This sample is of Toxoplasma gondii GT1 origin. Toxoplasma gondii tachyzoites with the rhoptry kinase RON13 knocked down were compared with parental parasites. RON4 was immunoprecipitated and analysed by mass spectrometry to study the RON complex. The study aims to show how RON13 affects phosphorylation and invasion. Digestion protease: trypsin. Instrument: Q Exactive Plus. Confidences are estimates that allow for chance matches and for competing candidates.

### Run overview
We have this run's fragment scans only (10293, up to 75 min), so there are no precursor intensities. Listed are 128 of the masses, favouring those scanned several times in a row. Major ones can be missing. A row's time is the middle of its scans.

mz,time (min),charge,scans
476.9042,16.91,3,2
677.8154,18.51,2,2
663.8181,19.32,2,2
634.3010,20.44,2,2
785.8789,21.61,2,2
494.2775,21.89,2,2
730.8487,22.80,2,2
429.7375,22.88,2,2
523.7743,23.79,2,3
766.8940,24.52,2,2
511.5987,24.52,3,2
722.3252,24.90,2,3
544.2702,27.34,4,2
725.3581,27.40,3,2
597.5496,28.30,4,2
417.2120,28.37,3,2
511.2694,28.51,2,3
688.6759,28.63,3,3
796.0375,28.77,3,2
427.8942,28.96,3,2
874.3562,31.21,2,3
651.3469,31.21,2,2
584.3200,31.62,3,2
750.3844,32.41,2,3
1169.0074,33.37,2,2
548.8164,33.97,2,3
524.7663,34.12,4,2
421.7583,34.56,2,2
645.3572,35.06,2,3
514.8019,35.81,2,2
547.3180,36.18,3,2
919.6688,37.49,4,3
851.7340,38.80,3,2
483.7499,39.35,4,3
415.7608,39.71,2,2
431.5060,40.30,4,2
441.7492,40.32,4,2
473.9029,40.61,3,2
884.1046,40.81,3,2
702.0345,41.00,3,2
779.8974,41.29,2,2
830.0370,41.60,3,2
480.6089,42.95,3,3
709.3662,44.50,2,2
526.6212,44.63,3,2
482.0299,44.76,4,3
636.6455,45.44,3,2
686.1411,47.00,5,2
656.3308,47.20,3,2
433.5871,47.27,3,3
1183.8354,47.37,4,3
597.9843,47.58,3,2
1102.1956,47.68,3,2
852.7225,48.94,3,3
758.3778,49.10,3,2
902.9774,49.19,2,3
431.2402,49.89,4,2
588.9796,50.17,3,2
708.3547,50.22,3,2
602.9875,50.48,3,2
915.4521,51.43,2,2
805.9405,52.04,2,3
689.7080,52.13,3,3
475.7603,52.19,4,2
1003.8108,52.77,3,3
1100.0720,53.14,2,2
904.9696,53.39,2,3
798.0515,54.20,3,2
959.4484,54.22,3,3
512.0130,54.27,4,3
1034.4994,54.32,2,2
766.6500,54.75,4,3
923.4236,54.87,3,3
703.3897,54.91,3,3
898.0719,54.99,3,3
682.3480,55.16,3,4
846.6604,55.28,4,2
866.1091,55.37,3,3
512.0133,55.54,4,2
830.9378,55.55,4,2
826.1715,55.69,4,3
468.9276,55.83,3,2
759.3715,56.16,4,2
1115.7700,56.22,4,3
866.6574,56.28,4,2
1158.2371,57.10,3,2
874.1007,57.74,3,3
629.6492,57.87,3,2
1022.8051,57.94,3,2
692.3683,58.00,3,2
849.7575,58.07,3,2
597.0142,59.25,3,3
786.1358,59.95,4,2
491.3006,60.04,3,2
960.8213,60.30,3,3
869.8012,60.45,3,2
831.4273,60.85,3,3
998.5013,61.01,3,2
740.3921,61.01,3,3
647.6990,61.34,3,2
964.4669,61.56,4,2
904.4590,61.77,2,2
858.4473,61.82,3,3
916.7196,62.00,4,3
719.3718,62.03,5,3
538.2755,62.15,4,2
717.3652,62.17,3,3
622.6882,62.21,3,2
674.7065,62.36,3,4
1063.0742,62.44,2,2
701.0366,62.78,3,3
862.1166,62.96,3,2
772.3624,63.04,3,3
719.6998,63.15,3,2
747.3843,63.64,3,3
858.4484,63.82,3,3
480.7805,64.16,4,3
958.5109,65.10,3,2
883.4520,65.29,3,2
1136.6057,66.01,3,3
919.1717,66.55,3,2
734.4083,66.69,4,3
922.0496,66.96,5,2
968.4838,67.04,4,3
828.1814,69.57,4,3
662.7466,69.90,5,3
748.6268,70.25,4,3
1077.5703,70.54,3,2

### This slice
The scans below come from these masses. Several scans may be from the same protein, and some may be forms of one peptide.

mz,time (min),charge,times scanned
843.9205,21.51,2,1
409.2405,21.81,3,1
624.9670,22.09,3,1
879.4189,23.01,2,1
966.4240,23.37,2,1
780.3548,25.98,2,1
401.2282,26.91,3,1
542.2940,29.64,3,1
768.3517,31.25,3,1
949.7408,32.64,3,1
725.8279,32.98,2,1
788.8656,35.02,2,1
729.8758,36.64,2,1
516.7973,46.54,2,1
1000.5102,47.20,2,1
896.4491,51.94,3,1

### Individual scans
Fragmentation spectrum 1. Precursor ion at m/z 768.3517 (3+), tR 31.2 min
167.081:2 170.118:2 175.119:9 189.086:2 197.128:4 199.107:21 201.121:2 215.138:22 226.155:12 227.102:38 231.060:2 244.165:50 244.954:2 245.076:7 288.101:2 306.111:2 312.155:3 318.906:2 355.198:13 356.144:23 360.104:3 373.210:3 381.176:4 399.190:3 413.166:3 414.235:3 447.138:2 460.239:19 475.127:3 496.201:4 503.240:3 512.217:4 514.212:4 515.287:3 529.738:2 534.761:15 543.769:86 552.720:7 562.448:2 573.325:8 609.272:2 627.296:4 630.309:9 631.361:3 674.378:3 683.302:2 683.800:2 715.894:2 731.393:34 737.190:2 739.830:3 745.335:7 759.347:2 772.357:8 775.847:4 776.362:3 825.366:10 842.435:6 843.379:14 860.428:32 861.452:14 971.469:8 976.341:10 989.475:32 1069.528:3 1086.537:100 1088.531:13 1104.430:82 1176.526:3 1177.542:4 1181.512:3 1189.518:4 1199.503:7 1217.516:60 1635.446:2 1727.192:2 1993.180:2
First choice: KPSTTDDDEDLPEEGTISEPK
Probability correct: 99%
Source protein: PITH domain-containing protein (TGGT1_240500, S7US36)
Fragment ions:
ion	m/z
internal ST	189.086
internal TI-H2O	197.128
b4-NH3²⁺	199.107
internal IS	201.121
internal TI	215.138
b2	226.155
internal PE	227.102
internal DD	231.060
y2	244.165
internal DE	245.076
y3-H2O	355.198
internal PEE	356.144
internal DDE	360.104
y3	373.210
internal PEEG	413.166
b4	414.235
internal TDDD	447.138
y4	460.239
internal DDDE	475.127
internal PEEGT	514.212
b5	515.287
y10-H2O²⁺	534.761
y10²⁺	543.769
b10²⁺	552.720
y5	573.325
internal PEEGTI	627.296
b6	630.309
y6	674.378
y7	731.393
b7	745.335
y8-H2O	842.435
y8	860.428
y9-H2O	971.469
y9	989.475
y10	1086.537
b10	1104.430
a11	1189.518
b11-H2O	1199.503
b11	1217.516

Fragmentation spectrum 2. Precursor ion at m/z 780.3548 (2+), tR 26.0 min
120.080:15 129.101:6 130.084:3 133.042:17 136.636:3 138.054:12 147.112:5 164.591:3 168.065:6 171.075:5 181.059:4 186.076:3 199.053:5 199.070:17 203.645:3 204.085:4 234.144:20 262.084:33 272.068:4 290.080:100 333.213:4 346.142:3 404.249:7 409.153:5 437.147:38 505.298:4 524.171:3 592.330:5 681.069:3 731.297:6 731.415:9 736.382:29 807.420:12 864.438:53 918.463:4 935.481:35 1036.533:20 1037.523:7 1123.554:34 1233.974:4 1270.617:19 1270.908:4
First choice: C[Carbamidomethyl]EFSTAGAGSSTAVSK
Probability correct: 99%
Source protein: SAG-related sequence SRS16B (TGGT1_320190, A0A125YJX4)
Fragment ions:
ion	m/z
immonium F	120.080
y1-H2O	129.101
y1-NH3	130.084
a1	133.042
y1	147.112
y2	234.144
a2	262.084
b2-H2O	272.068
b2	290.080
y3	333.213
y4	404.249
a3	409.153
b3	437.147
y5	505.298
y6	592.330
y8	736.382
y9	807.420
y10	864.438
y11-NH3	918.463
y11	935.481
y12	1036.533
y13	1123.554
y14	1270.617

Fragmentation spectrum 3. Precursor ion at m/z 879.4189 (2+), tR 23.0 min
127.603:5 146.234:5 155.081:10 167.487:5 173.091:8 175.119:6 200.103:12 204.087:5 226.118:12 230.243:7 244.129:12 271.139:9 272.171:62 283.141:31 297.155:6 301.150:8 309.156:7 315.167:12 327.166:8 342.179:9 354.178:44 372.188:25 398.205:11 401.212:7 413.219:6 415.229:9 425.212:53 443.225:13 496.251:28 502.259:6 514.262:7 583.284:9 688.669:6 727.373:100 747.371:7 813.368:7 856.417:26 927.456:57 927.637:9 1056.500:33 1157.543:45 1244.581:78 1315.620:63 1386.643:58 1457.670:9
First choice: GAATAAASTEAEPQTEPR
Probability correct: 99%
Source protein: Cytoplasmic dynein intermediate chain (TGGT1_277510, S7UZZ7)
Fragment ions:
ion	m/z
internal AT-H2O	155.081
internal AT	173.091
y1	175.119
b3	200.103
internal PQ	226.118
internal AAT	244.129
y2	272.171
b4-H2O	283.141
b4	301.150
internal PQT-H2O	309.156
internal AATA	315.167
internal PQT	327.166
b5-H2O	354.178
b5	372.188
y3	401.212
a6	415.229
b6-H2O	425.212
b6	443.225
b7-H2O	496.251
y4	502.259
b7	514.262
b8-H2O	583.284
y6	727.373
b10-H2O	813.368
y7	856.417
y8	927.456
y9	1056.500
y10	1157.543
y11	1244.581
y12	1315.620
y13	1386.643
y14	1457.670

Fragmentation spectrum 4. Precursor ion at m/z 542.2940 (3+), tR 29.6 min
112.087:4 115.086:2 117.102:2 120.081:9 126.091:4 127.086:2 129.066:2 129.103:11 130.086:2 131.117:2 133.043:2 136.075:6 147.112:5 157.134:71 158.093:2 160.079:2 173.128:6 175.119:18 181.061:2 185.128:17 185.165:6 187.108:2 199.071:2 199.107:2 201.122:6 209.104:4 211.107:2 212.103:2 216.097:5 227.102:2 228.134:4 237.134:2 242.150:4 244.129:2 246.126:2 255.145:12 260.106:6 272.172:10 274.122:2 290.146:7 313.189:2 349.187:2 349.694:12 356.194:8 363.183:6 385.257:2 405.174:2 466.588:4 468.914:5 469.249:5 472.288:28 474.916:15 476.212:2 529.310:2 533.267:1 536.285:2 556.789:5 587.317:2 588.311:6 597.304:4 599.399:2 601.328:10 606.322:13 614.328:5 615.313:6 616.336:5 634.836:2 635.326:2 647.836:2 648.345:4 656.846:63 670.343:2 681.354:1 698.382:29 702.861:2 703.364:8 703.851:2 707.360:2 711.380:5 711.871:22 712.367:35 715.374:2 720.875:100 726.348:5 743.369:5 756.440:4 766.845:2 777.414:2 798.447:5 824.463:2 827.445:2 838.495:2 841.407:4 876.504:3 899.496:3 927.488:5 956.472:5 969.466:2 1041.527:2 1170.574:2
First choice: ALQTVREEPESLPR
Probability correct: 99%
Source protein: Uncharacterized protein (TGGT1_244690, S7VMU7)
Fragment ions:
ion	m/z
immonium R-NH3	112.087
a2	157.134
y1-NH3	158.093
internal TV-CO	173.128
y1	175.119
b2	185.128
internal EP-CO	199.107
internal TV	201.122
internal EP	227.102
y4-NH3²⁺	228.134
internal LQ	242.150
y2-NH3	255.145
y2	272.172
b3	313.189
y6²⁺	349.694
y3	385.257
y4	472.288
parent-H2O³⁺	536.285
y9²⁺	556.789
y5	601.328
y10²⁺	606.322
y11-H2O²⁺	647.836
y11²⁺	656.846
y6-NH3	681.354
y6	698.382
y12-H2O²⁺	711.871
y12-NH3²⁺	712.367
y12²⁺	720.875
y13²⁺	777.414
b7	798.447
a8	899.496
b8	927.488
y8	956.472

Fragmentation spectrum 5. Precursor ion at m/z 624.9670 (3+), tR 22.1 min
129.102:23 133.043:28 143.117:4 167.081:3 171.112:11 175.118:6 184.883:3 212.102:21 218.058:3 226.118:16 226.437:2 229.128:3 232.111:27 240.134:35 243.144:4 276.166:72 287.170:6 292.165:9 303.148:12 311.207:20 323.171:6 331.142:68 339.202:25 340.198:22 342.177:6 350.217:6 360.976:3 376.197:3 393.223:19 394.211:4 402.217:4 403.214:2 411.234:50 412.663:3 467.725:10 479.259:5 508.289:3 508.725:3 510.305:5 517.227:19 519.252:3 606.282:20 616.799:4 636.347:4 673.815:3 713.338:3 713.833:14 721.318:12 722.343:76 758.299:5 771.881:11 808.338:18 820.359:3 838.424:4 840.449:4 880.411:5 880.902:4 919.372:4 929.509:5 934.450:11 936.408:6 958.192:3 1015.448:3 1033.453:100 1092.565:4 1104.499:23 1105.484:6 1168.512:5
First choice: LGC[Carbamidomethyl]VPNKAPQSDSQDTR
Probability correct: 99%
Source protein: SAG-related sequence SRS16B (TGGT1_320190, A0A125YJX4)
Fragment ions:
ion	m/z
immonium C(cam)	133.043
a2	143.117
b2	171.112
y1	175.118
internal PN	212.102
internal GC[Carbamidomethyl]	218.058
internal PQ	226.118
internal NK	243.144
y2	276.166
a3	303.148
b3	331.142
internal PNK	340.198
b7-H2O²⁺	376.197
internal PNKA	411.234
internal PNKAP	508.289
y9-NH3²⁺	508.725
y9²⁺	517.227
y4	519.252
y5	606.282
y11²⁺	616.799
internal PNKAPQ	636.347
y12²⁺	673.815
y13-H2O²⁺	713.338
y13-NH3²⁺	713.833
y6	721.318
y13²⁺	722.343
y14²⁺	771.881
y7	808.338
b8	840.449
y16²⁺	880.411
y8-NH3	919.372
y8	936.408
y9-H2O	1015.448
y9	1033.453
y10	1104.499

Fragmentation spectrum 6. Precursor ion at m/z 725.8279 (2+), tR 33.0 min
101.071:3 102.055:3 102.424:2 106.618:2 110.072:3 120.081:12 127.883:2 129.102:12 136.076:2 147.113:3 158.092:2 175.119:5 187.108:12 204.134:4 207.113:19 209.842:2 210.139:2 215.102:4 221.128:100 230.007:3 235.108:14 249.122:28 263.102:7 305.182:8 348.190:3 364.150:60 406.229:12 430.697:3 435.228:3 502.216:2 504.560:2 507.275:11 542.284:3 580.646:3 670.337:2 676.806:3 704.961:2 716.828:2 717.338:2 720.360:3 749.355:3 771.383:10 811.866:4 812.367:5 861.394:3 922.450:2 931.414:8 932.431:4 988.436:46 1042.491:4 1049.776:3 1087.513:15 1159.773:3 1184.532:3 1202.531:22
First choice: TFDVGC[Carbamidomethyl]TYTTTGK
Probability correct: 99%
Source protein: SAG-related sequence SRS16B (TGGT1_320190, A0A125YJX4)
Fragment ions:
ion	m/z
immonium F	120.081
y1-H2O	129.102
immonium Y	136.076
y1	147.113
y2-NH3	187.108
y2	204.134
internal DV	215.102
a2	221.128
internal FD-CO	235.108
b2	249.122
internal FD	263.102
y3	305.182
b3	364.150
y4	406.229
y5	507.275
y6	670.337
parent-H2O²⁺	716.828
y7	771.383
y8	931.414
y9	988.436
y10	1087.513
y11-H2O	1184.532
y11	1202.531

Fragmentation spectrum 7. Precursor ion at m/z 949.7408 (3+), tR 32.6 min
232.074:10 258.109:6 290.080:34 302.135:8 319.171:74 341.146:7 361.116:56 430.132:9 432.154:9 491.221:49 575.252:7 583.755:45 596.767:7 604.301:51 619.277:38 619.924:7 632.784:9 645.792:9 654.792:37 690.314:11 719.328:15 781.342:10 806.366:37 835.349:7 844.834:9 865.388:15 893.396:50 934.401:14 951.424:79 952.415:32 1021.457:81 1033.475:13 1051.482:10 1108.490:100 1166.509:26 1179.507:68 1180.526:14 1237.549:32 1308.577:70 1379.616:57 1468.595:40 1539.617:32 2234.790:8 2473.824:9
First choice: GGASHPASAESVDAAAC[Carbamidomethyl]EASAGSSDLGDGSR
Probability correct: 98%
Source protein: Uncharacterized protein (TGGT1_244690, S7VMU7)
Fragment ions:
ion	m/z
internal AC[Carbamidomethyl]	232.074
internal DAA	258.109
internal C[Carbamidomethyl]E	290.080
internal SVD	302.135
y3	319.171
internal AC[Carbamidomethyl]E	361.116
internal AAC[Carbamidomethyl]E	432.154
y5	491.221
b13²⁺	583.755
y6	604.301
b14²⁺	619.277
b15-H2O²⁺	645.792
b15²⁺	654.792
b16²⁺	690.314
y7	719.328
y8	806.366
b10	865.388
y9	893.396
b11-H2O	934.401
b11	952.415
y11	1021.457
b12-H2O	1033.475
b12	1051.482
y12	1108.490
b13	1166.509
y13	1179.507
b14	1237.549
b15	1308.577
b16	1379.616
y15	1468.595
y16	1539.617

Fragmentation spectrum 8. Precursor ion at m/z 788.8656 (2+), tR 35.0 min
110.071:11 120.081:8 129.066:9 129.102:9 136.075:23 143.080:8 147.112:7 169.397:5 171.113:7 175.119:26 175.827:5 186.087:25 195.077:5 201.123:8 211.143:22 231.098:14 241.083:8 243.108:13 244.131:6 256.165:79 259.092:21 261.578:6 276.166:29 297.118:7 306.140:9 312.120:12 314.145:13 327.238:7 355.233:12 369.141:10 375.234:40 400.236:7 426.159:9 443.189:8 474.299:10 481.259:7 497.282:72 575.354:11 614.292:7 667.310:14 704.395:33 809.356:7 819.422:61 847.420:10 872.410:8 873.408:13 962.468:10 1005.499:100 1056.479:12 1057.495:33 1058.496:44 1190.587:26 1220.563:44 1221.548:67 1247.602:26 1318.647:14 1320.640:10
First choice: EEAGGQWDETVVTR
Probability correct: 99%
Source protein: RAP domain-containing protein (TGGT1_214750, S7UQF2)
Fragment ions:
ion	m/z
y1	175.119
internal AGG	186.087
a2	231.098
b2-H2O	241.083
internal GGQ	243.108
b2	259.092
y2	276.166
b3-H2O	312.120
internal AGGQ	314.145
b4-H2O	369.141
y3	375.234
b5-H2O	426.159
y4	474.299
y5	575.354
y6	704.395
y7	819.422
y8	1005.499
y10	1190.587
y11	1247.602
y12	1318.647

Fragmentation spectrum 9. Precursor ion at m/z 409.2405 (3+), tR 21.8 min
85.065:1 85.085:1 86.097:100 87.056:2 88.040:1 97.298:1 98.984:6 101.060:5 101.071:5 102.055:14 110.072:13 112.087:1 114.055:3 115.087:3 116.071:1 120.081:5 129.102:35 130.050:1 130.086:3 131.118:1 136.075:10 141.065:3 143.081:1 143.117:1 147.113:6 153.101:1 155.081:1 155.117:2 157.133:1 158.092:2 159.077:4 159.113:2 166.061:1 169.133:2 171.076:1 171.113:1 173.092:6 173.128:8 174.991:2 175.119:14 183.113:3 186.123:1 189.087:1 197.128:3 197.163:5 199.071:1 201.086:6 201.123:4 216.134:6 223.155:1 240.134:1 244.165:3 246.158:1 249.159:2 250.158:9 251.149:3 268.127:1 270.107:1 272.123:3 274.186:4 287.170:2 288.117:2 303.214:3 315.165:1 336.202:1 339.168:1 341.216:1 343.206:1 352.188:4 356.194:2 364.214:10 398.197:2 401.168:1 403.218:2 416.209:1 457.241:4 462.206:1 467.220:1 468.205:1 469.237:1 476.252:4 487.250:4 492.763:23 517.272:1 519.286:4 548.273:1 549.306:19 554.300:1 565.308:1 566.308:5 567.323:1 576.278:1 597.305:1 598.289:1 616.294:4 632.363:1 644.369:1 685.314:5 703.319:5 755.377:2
First choice: KIAADIDRPAR
Probability correct: 99%
Source protein: RAP domain-containing protein (TGGT1_214750, S7UQF2)
Fragment ions:
ion	m/z
immonium L/I	86.097
immonium D	88.040
immonium R-NH3	112.087
y1-NH3	158.092
y1	175.119
y2	246.158
y4²⁺	250.158
y3	343.206
y6²⁺	364.214
y8²⁺	457.241
y9²⁺	492.763
y10²⁺	549.306
y5-NH3	597.305

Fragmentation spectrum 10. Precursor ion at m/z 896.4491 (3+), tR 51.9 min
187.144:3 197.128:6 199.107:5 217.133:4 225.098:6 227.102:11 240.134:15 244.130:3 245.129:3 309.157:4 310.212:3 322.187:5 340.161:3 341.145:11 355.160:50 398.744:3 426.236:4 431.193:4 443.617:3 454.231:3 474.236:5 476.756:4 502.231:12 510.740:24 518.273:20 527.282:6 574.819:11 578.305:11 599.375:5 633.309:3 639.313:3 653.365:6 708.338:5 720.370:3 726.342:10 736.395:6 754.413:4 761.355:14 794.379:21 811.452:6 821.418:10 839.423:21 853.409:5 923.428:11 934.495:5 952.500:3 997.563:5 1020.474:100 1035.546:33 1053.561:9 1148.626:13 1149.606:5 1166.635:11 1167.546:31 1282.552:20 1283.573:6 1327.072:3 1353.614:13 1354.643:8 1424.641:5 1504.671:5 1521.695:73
First choice: TPTPGNASILTIPAADFPESEQQFR
Probability correct: 99%
Source protein: SAG-related sequence SRS16B (TGGT1_320190, A0A125YJX4)
Fragment ions:
ion	m/z
b2	199.107
internal FP-CO	217.133
internal PE	227.102
internal PAA	240.134
internal FP	245.129
y2	322.187
internal PGNA	340.161
internal PAAD	355.160
a5	426.236
internal ADFP	431.193
b5	454.231
y8-NH3²⁺	502.231
y8²⁺	510.740
y4	578.305
b7	639.313
b8-H2O	708.338
b8	726.342
y13²⁺	761.355
y6	794.379
b9-H2O	821.418
b9	839.423
y7	923.428
b10-H2O	934.495
b10	952.500
y8	1020.474
b11-H2O	1035.546
b11	1053.561
b12-H2O	1148.626
b12-NH3	1149.606
b12	1166.635
y9	1167.546
y10	1282.552
y11	1353.614
y12	1424.641
y13-NH3	1504.671
y13	1521.695

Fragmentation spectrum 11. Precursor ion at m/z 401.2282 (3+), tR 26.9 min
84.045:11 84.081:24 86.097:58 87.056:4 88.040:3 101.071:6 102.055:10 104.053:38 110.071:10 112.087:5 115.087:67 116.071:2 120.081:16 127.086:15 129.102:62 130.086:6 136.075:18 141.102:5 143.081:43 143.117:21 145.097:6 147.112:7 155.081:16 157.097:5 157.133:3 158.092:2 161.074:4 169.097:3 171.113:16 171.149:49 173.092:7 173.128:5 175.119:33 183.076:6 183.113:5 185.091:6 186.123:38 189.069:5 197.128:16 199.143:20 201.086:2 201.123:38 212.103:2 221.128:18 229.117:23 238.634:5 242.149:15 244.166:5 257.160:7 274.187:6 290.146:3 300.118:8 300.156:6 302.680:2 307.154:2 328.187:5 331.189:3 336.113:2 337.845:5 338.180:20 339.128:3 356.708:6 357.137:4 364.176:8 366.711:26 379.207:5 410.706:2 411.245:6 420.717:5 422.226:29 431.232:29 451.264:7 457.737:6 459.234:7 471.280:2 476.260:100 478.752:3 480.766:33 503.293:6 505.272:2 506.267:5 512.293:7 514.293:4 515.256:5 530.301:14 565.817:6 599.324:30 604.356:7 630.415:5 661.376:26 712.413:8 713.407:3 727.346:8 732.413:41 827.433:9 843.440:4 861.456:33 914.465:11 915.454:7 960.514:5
First choice: AAVVEAGKPFGR
Probability correct: 99%
Source protein: Uncharacterized protein (TGGT1_244690, S7VMU7)
Fragment ions:
ion	m/z
immonium E-H2O	84.045
immonium K-NH3	84.081
immonium E	102.055
immonium R-NH3	112.087
a2	115.087
immonium F	120.081
b2	143.081
internal AV-CO	143.117
y1-NH3	158.092
internal AV	171.113
internal VV-CO	171.149
internal EA-CO	173.092
y1	175.119
internal EA-H2O	183.076
internal GK	186.123
internal VV	199.143
internal EA	201.086
internal VE-CO	201.123
internal VE	229.117
y4²⁺	238.634
b3	242.149
internal AGK	257.160
internal VEA	300.156
y5²⁺	302.680
internal VVE	328.187
y6²⁺	331.189
y7²⁺	366.711
y3	379.207
y8-H2O²⁺	422.226
y8²⁺	431.232
y4-NH3	459.234
y4	476.260
y9²⁺	480.766
b11-H2O²⁺	505.272
y10²⁺	530.301
y11²⁺	565.817
y5	604.356
y6	661.376
y7	732.413
y8-H2O	843.440
y8	861.456
Probable second peptide in the scan: MGPSDISTHVR (3+), giving b2 189.069, y2 274.187, y3 411.245, y4 512.293, y5 599.324, y6 712.413, y7 827.433, y8 914.465

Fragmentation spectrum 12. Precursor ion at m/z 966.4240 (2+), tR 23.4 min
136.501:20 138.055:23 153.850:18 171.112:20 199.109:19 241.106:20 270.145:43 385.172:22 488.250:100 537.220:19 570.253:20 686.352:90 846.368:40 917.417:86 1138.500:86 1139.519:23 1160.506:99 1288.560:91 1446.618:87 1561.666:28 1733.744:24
First choice: TPATDGTGAGADAC[Carbamidomethyl]PTPESR
Probability correct: 99%
Source protein: CS domain-containing protein (TGGT1_257310, S7UYZ6)
Fragment ions:
ion	m/z
a2	171.112
b2	199.109
b3	270.145
internal PATD	385.172
y4	488.250
y6	686.352
y7	846.368
y8	917.417
y11	1160.506
y13	1288.560
y15	1446.618
y16	1561.666
y18	1733.744

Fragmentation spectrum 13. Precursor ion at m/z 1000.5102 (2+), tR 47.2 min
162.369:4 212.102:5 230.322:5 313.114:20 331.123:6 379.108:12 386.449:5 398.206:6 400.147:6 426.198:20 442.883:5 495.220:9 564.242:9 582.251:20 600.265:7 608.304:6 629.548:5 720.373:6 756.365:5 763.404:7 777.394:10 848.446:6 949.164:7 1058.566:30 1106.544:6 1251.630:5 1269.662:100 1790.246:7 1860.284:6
First choice: DGGTISSIPNPLAGNVC[Carbamidomethyl]VTK
Probability correct: 90%
Source protein: SAG-related sequence SRS16B (TGGT1_320190, A0A125YJX4)
Fragment ions:
ion	m/z
internal PN	212.102
b4-H2O	313.114
b4	331.123
b5-H2O	426.198
b7-H2O	600.265
y6	720.373
y7	777.394
y10	1058.566
y12	1269.662

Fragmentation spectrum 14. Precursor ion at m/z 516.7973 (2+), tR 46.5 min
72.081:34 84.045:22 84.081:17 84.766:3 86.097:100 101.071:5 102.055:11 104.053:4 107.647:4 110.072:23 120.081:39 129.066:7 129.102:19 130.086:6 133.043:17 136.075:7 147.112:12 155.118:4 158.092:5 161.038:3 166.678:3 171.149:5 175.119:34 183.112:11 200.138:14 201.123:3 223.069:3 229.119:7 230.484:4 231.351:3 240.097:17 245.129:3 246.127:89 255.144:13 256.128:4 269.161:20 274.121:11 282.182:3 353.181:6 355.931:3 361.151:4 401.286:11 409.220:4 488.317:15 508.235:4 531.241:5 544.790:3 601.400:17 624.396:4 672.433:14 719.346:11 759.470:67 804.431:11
First choice: C[Carbamidomethyl]LSALSLLR
Probability correct: 99%
Source protein: RAP domain-containing protein (TGGT1_214750, S7UQF2)
Fragment ions:
ion	m/z
immonium L/I	86.097
a1	133.043
y1-NH3	158.092
y1	175.119
internal LS-H2O	183.112
internal LS	201.123
a2	246.127
b2	274.121
b3	361.151
y3	401.286
y4	488.317
y5	601.400
y6	672.433
y7	759.470

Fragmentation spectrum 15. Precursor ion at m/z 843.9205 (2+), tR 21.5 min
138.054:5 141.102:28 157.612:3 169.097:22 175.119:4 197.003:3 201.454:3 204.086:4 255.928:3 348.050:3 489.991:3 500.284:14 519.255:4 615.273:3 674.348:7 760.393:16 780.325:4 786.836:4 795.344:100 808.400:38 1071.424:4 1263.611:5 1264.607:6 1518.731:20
First choice: APPSASSSASAVSSPQQK
Probability correct: 90%
Source protein: CS domain-containing protein (TGGT1_257310, S7UYZ6)
Fragment ions:
ion	m/z
a2	141.102
b2	169.097
y4	500.284
y6	674.348
y17²⁺	808.400
y13	1263.611
y13 iso1	1264.607
y16	1518.731

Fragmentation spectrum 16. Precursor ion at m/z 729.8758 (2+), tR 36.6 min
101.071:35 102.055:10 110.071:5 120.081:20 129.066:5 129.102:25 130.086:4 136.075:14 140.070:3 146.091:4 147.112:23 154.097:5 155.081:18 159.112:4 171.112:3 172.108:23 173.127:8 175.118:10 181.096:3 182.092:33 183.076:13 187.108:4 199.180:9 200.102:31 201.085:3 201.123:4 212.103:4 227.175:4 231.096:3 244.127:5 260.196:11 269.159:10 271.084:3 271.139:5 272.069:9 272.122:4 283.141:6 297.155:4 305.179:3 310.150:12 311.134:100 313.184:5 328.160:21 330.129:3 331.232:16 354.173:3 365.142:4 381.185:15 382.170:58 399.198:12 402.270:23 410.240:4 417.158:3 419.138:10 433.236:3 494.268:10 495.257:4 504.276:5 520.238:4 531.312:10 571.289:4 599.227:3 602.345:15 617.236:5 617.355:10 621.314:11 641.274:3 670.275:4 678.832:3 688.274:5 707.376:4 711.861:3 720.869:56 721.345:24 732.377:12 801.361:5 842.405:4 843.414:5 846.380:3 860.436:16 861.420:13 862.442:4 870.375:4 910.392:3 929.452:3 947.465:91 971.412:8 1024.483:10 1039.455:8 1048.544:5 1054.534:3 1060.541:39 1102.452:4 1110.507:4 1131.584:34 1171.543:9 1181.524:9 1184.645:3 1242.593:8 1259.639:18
First choice: QAQALSEEAEAALK
Probability correct: 99%
Source protein: Uncharacterized protein (TGGT1_244690, S7VMU7)
Fragment ions:
ion	m/z
a1	101.071
immonium E	102.055
y1-H2O	129.102
y1-NH3	130.086
y1	147.112
a2	172.108
internal LS-CO	173.127
b2-H2O	182.092
b2-NH3	183.076
b2	200.102
internal EA	201.085
internal LS	201.123
y2	260.196
internal AQA	271.139
internal AEA	272.122
b3-H2O	310.150
b3-NH3	311.134
internal QAL	313.184
b3	328.160
internal EEA	330.129
y3	331.232
b4-H2O	381.185
b4-NH3	382.170
b4	399.198
y4	402.270
internal SEEA	417.158
b5-H2O	494.268
b5-NH3	495.257
y5	531.312
y6	602.345
y12-H2O²⁺	621.314
parent-H2O²⁺	720.869
y8-NH3	843.414
y8	860.436
y9-H2O	929.452
y9	947.465
b10-H2O	1039.455
y10	1060.541
b11-H2O	1110.507
y11	1131.584
b12-H2O	1181.524
y12	1259.639

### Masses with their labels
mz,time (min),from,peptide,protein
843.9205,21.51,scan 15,APPSASSSASAVSSPQQK,CS domain-containing protein (S7UYZ6)
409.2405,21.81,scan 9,KIAADIDRPAR,RAP domain-containing protein (S7UQF2)
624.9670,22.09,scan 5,LGC[Carbamidomethyl]VPNKAPQSDSQDTR,SAG-related sequence SRS16B (A0A125YJX4)
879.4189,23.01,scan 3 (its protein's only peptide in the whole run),GAATAAASTEAEPQTEPR,Cytoplasmic dynein intermediate chain (S7UZZ7) (rests on one peptide)
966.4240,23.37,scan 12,TPATDGTGAGADAC[Carbamidomethyl]PTPESR,CS domain-containing protein (S7UYZ6)
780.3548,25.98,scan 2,C[Carbamidomethyl]EFSTAGAGSSTAVSK,SAG-related sequence SRS16B (A0A125YJX4)
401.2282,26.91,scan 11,AAVVEAGKPFGR,Uncharacterized protein (S7VMU7)
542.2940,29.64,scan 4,ALQTVREEPESLPR,Uncharacterized protein (S7VMU7)
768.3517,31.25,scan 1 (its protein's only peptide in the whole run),KPSTTDDDEDLPEEGTISEPK,PITH domain-containing protein (S7US36) (rests on one peptide)
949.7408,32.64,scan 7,GGASHPASAESVDAAAC[Carbamidomethyl]EASAGSSDLGDGSR,Uncharacterized protein (S7VMU7)
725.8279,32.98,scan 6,TFDVGC[Carbamidomethyl]TYTTTGK,SAG-related sequence SRS16B (A0A125YJX4)
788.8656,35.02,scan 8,EEAGGQWDETVVTR,RAP domain-containing protein (S7UQF2)
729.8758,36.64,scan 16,QAQALSEEAEAALK,Uncharacterized protein (S7VMU7)
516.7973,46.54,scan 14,C[Carbamidomethyl]LSALSLLR,RAP domain-containing protein (S7UQF2)
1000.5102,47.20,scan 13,DGGTISSIPNPLAGNVC[Carbamidomethyl]VTK,SAG-related sequence SRS16B (A0A125YJX4)
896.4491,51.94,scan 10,TPTPGNASILTIPAADFPESEQQFR,SAG-related sequence SRS16B (A0A125YJX4)

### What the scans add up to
- Scans 2, 5, 6, 10 and 13: 5 peptides of SAG-related sequence SRS16B (TGGT1_320190, A0A125YJX4). These scans cover residues 70-85, 105-124, 190-202 and 301-342 of its 398 residues.
- Scans 4, 7, 11 and 16: 4 peptides of Uncharacterized protein (TGGT1_244690, S7VMU7). These scans cover residues 124-154, 319-332, 366-377 and 536-549 of its 623 residues.
- Scans 8, 9 and 14: 3 peptides of RAP domain-containing protein (TGGT1_214750, S7UQF2). These scans cover residues 742-750, 842-855 and 1012-1022 of its 1108 residues.
- Scans 12 and 15: 2 peptides of CS domain-containing protein (TGGT1_257310, S7UYZ6). These scans cover residues 113-130 and 235-254 of its 355 residues.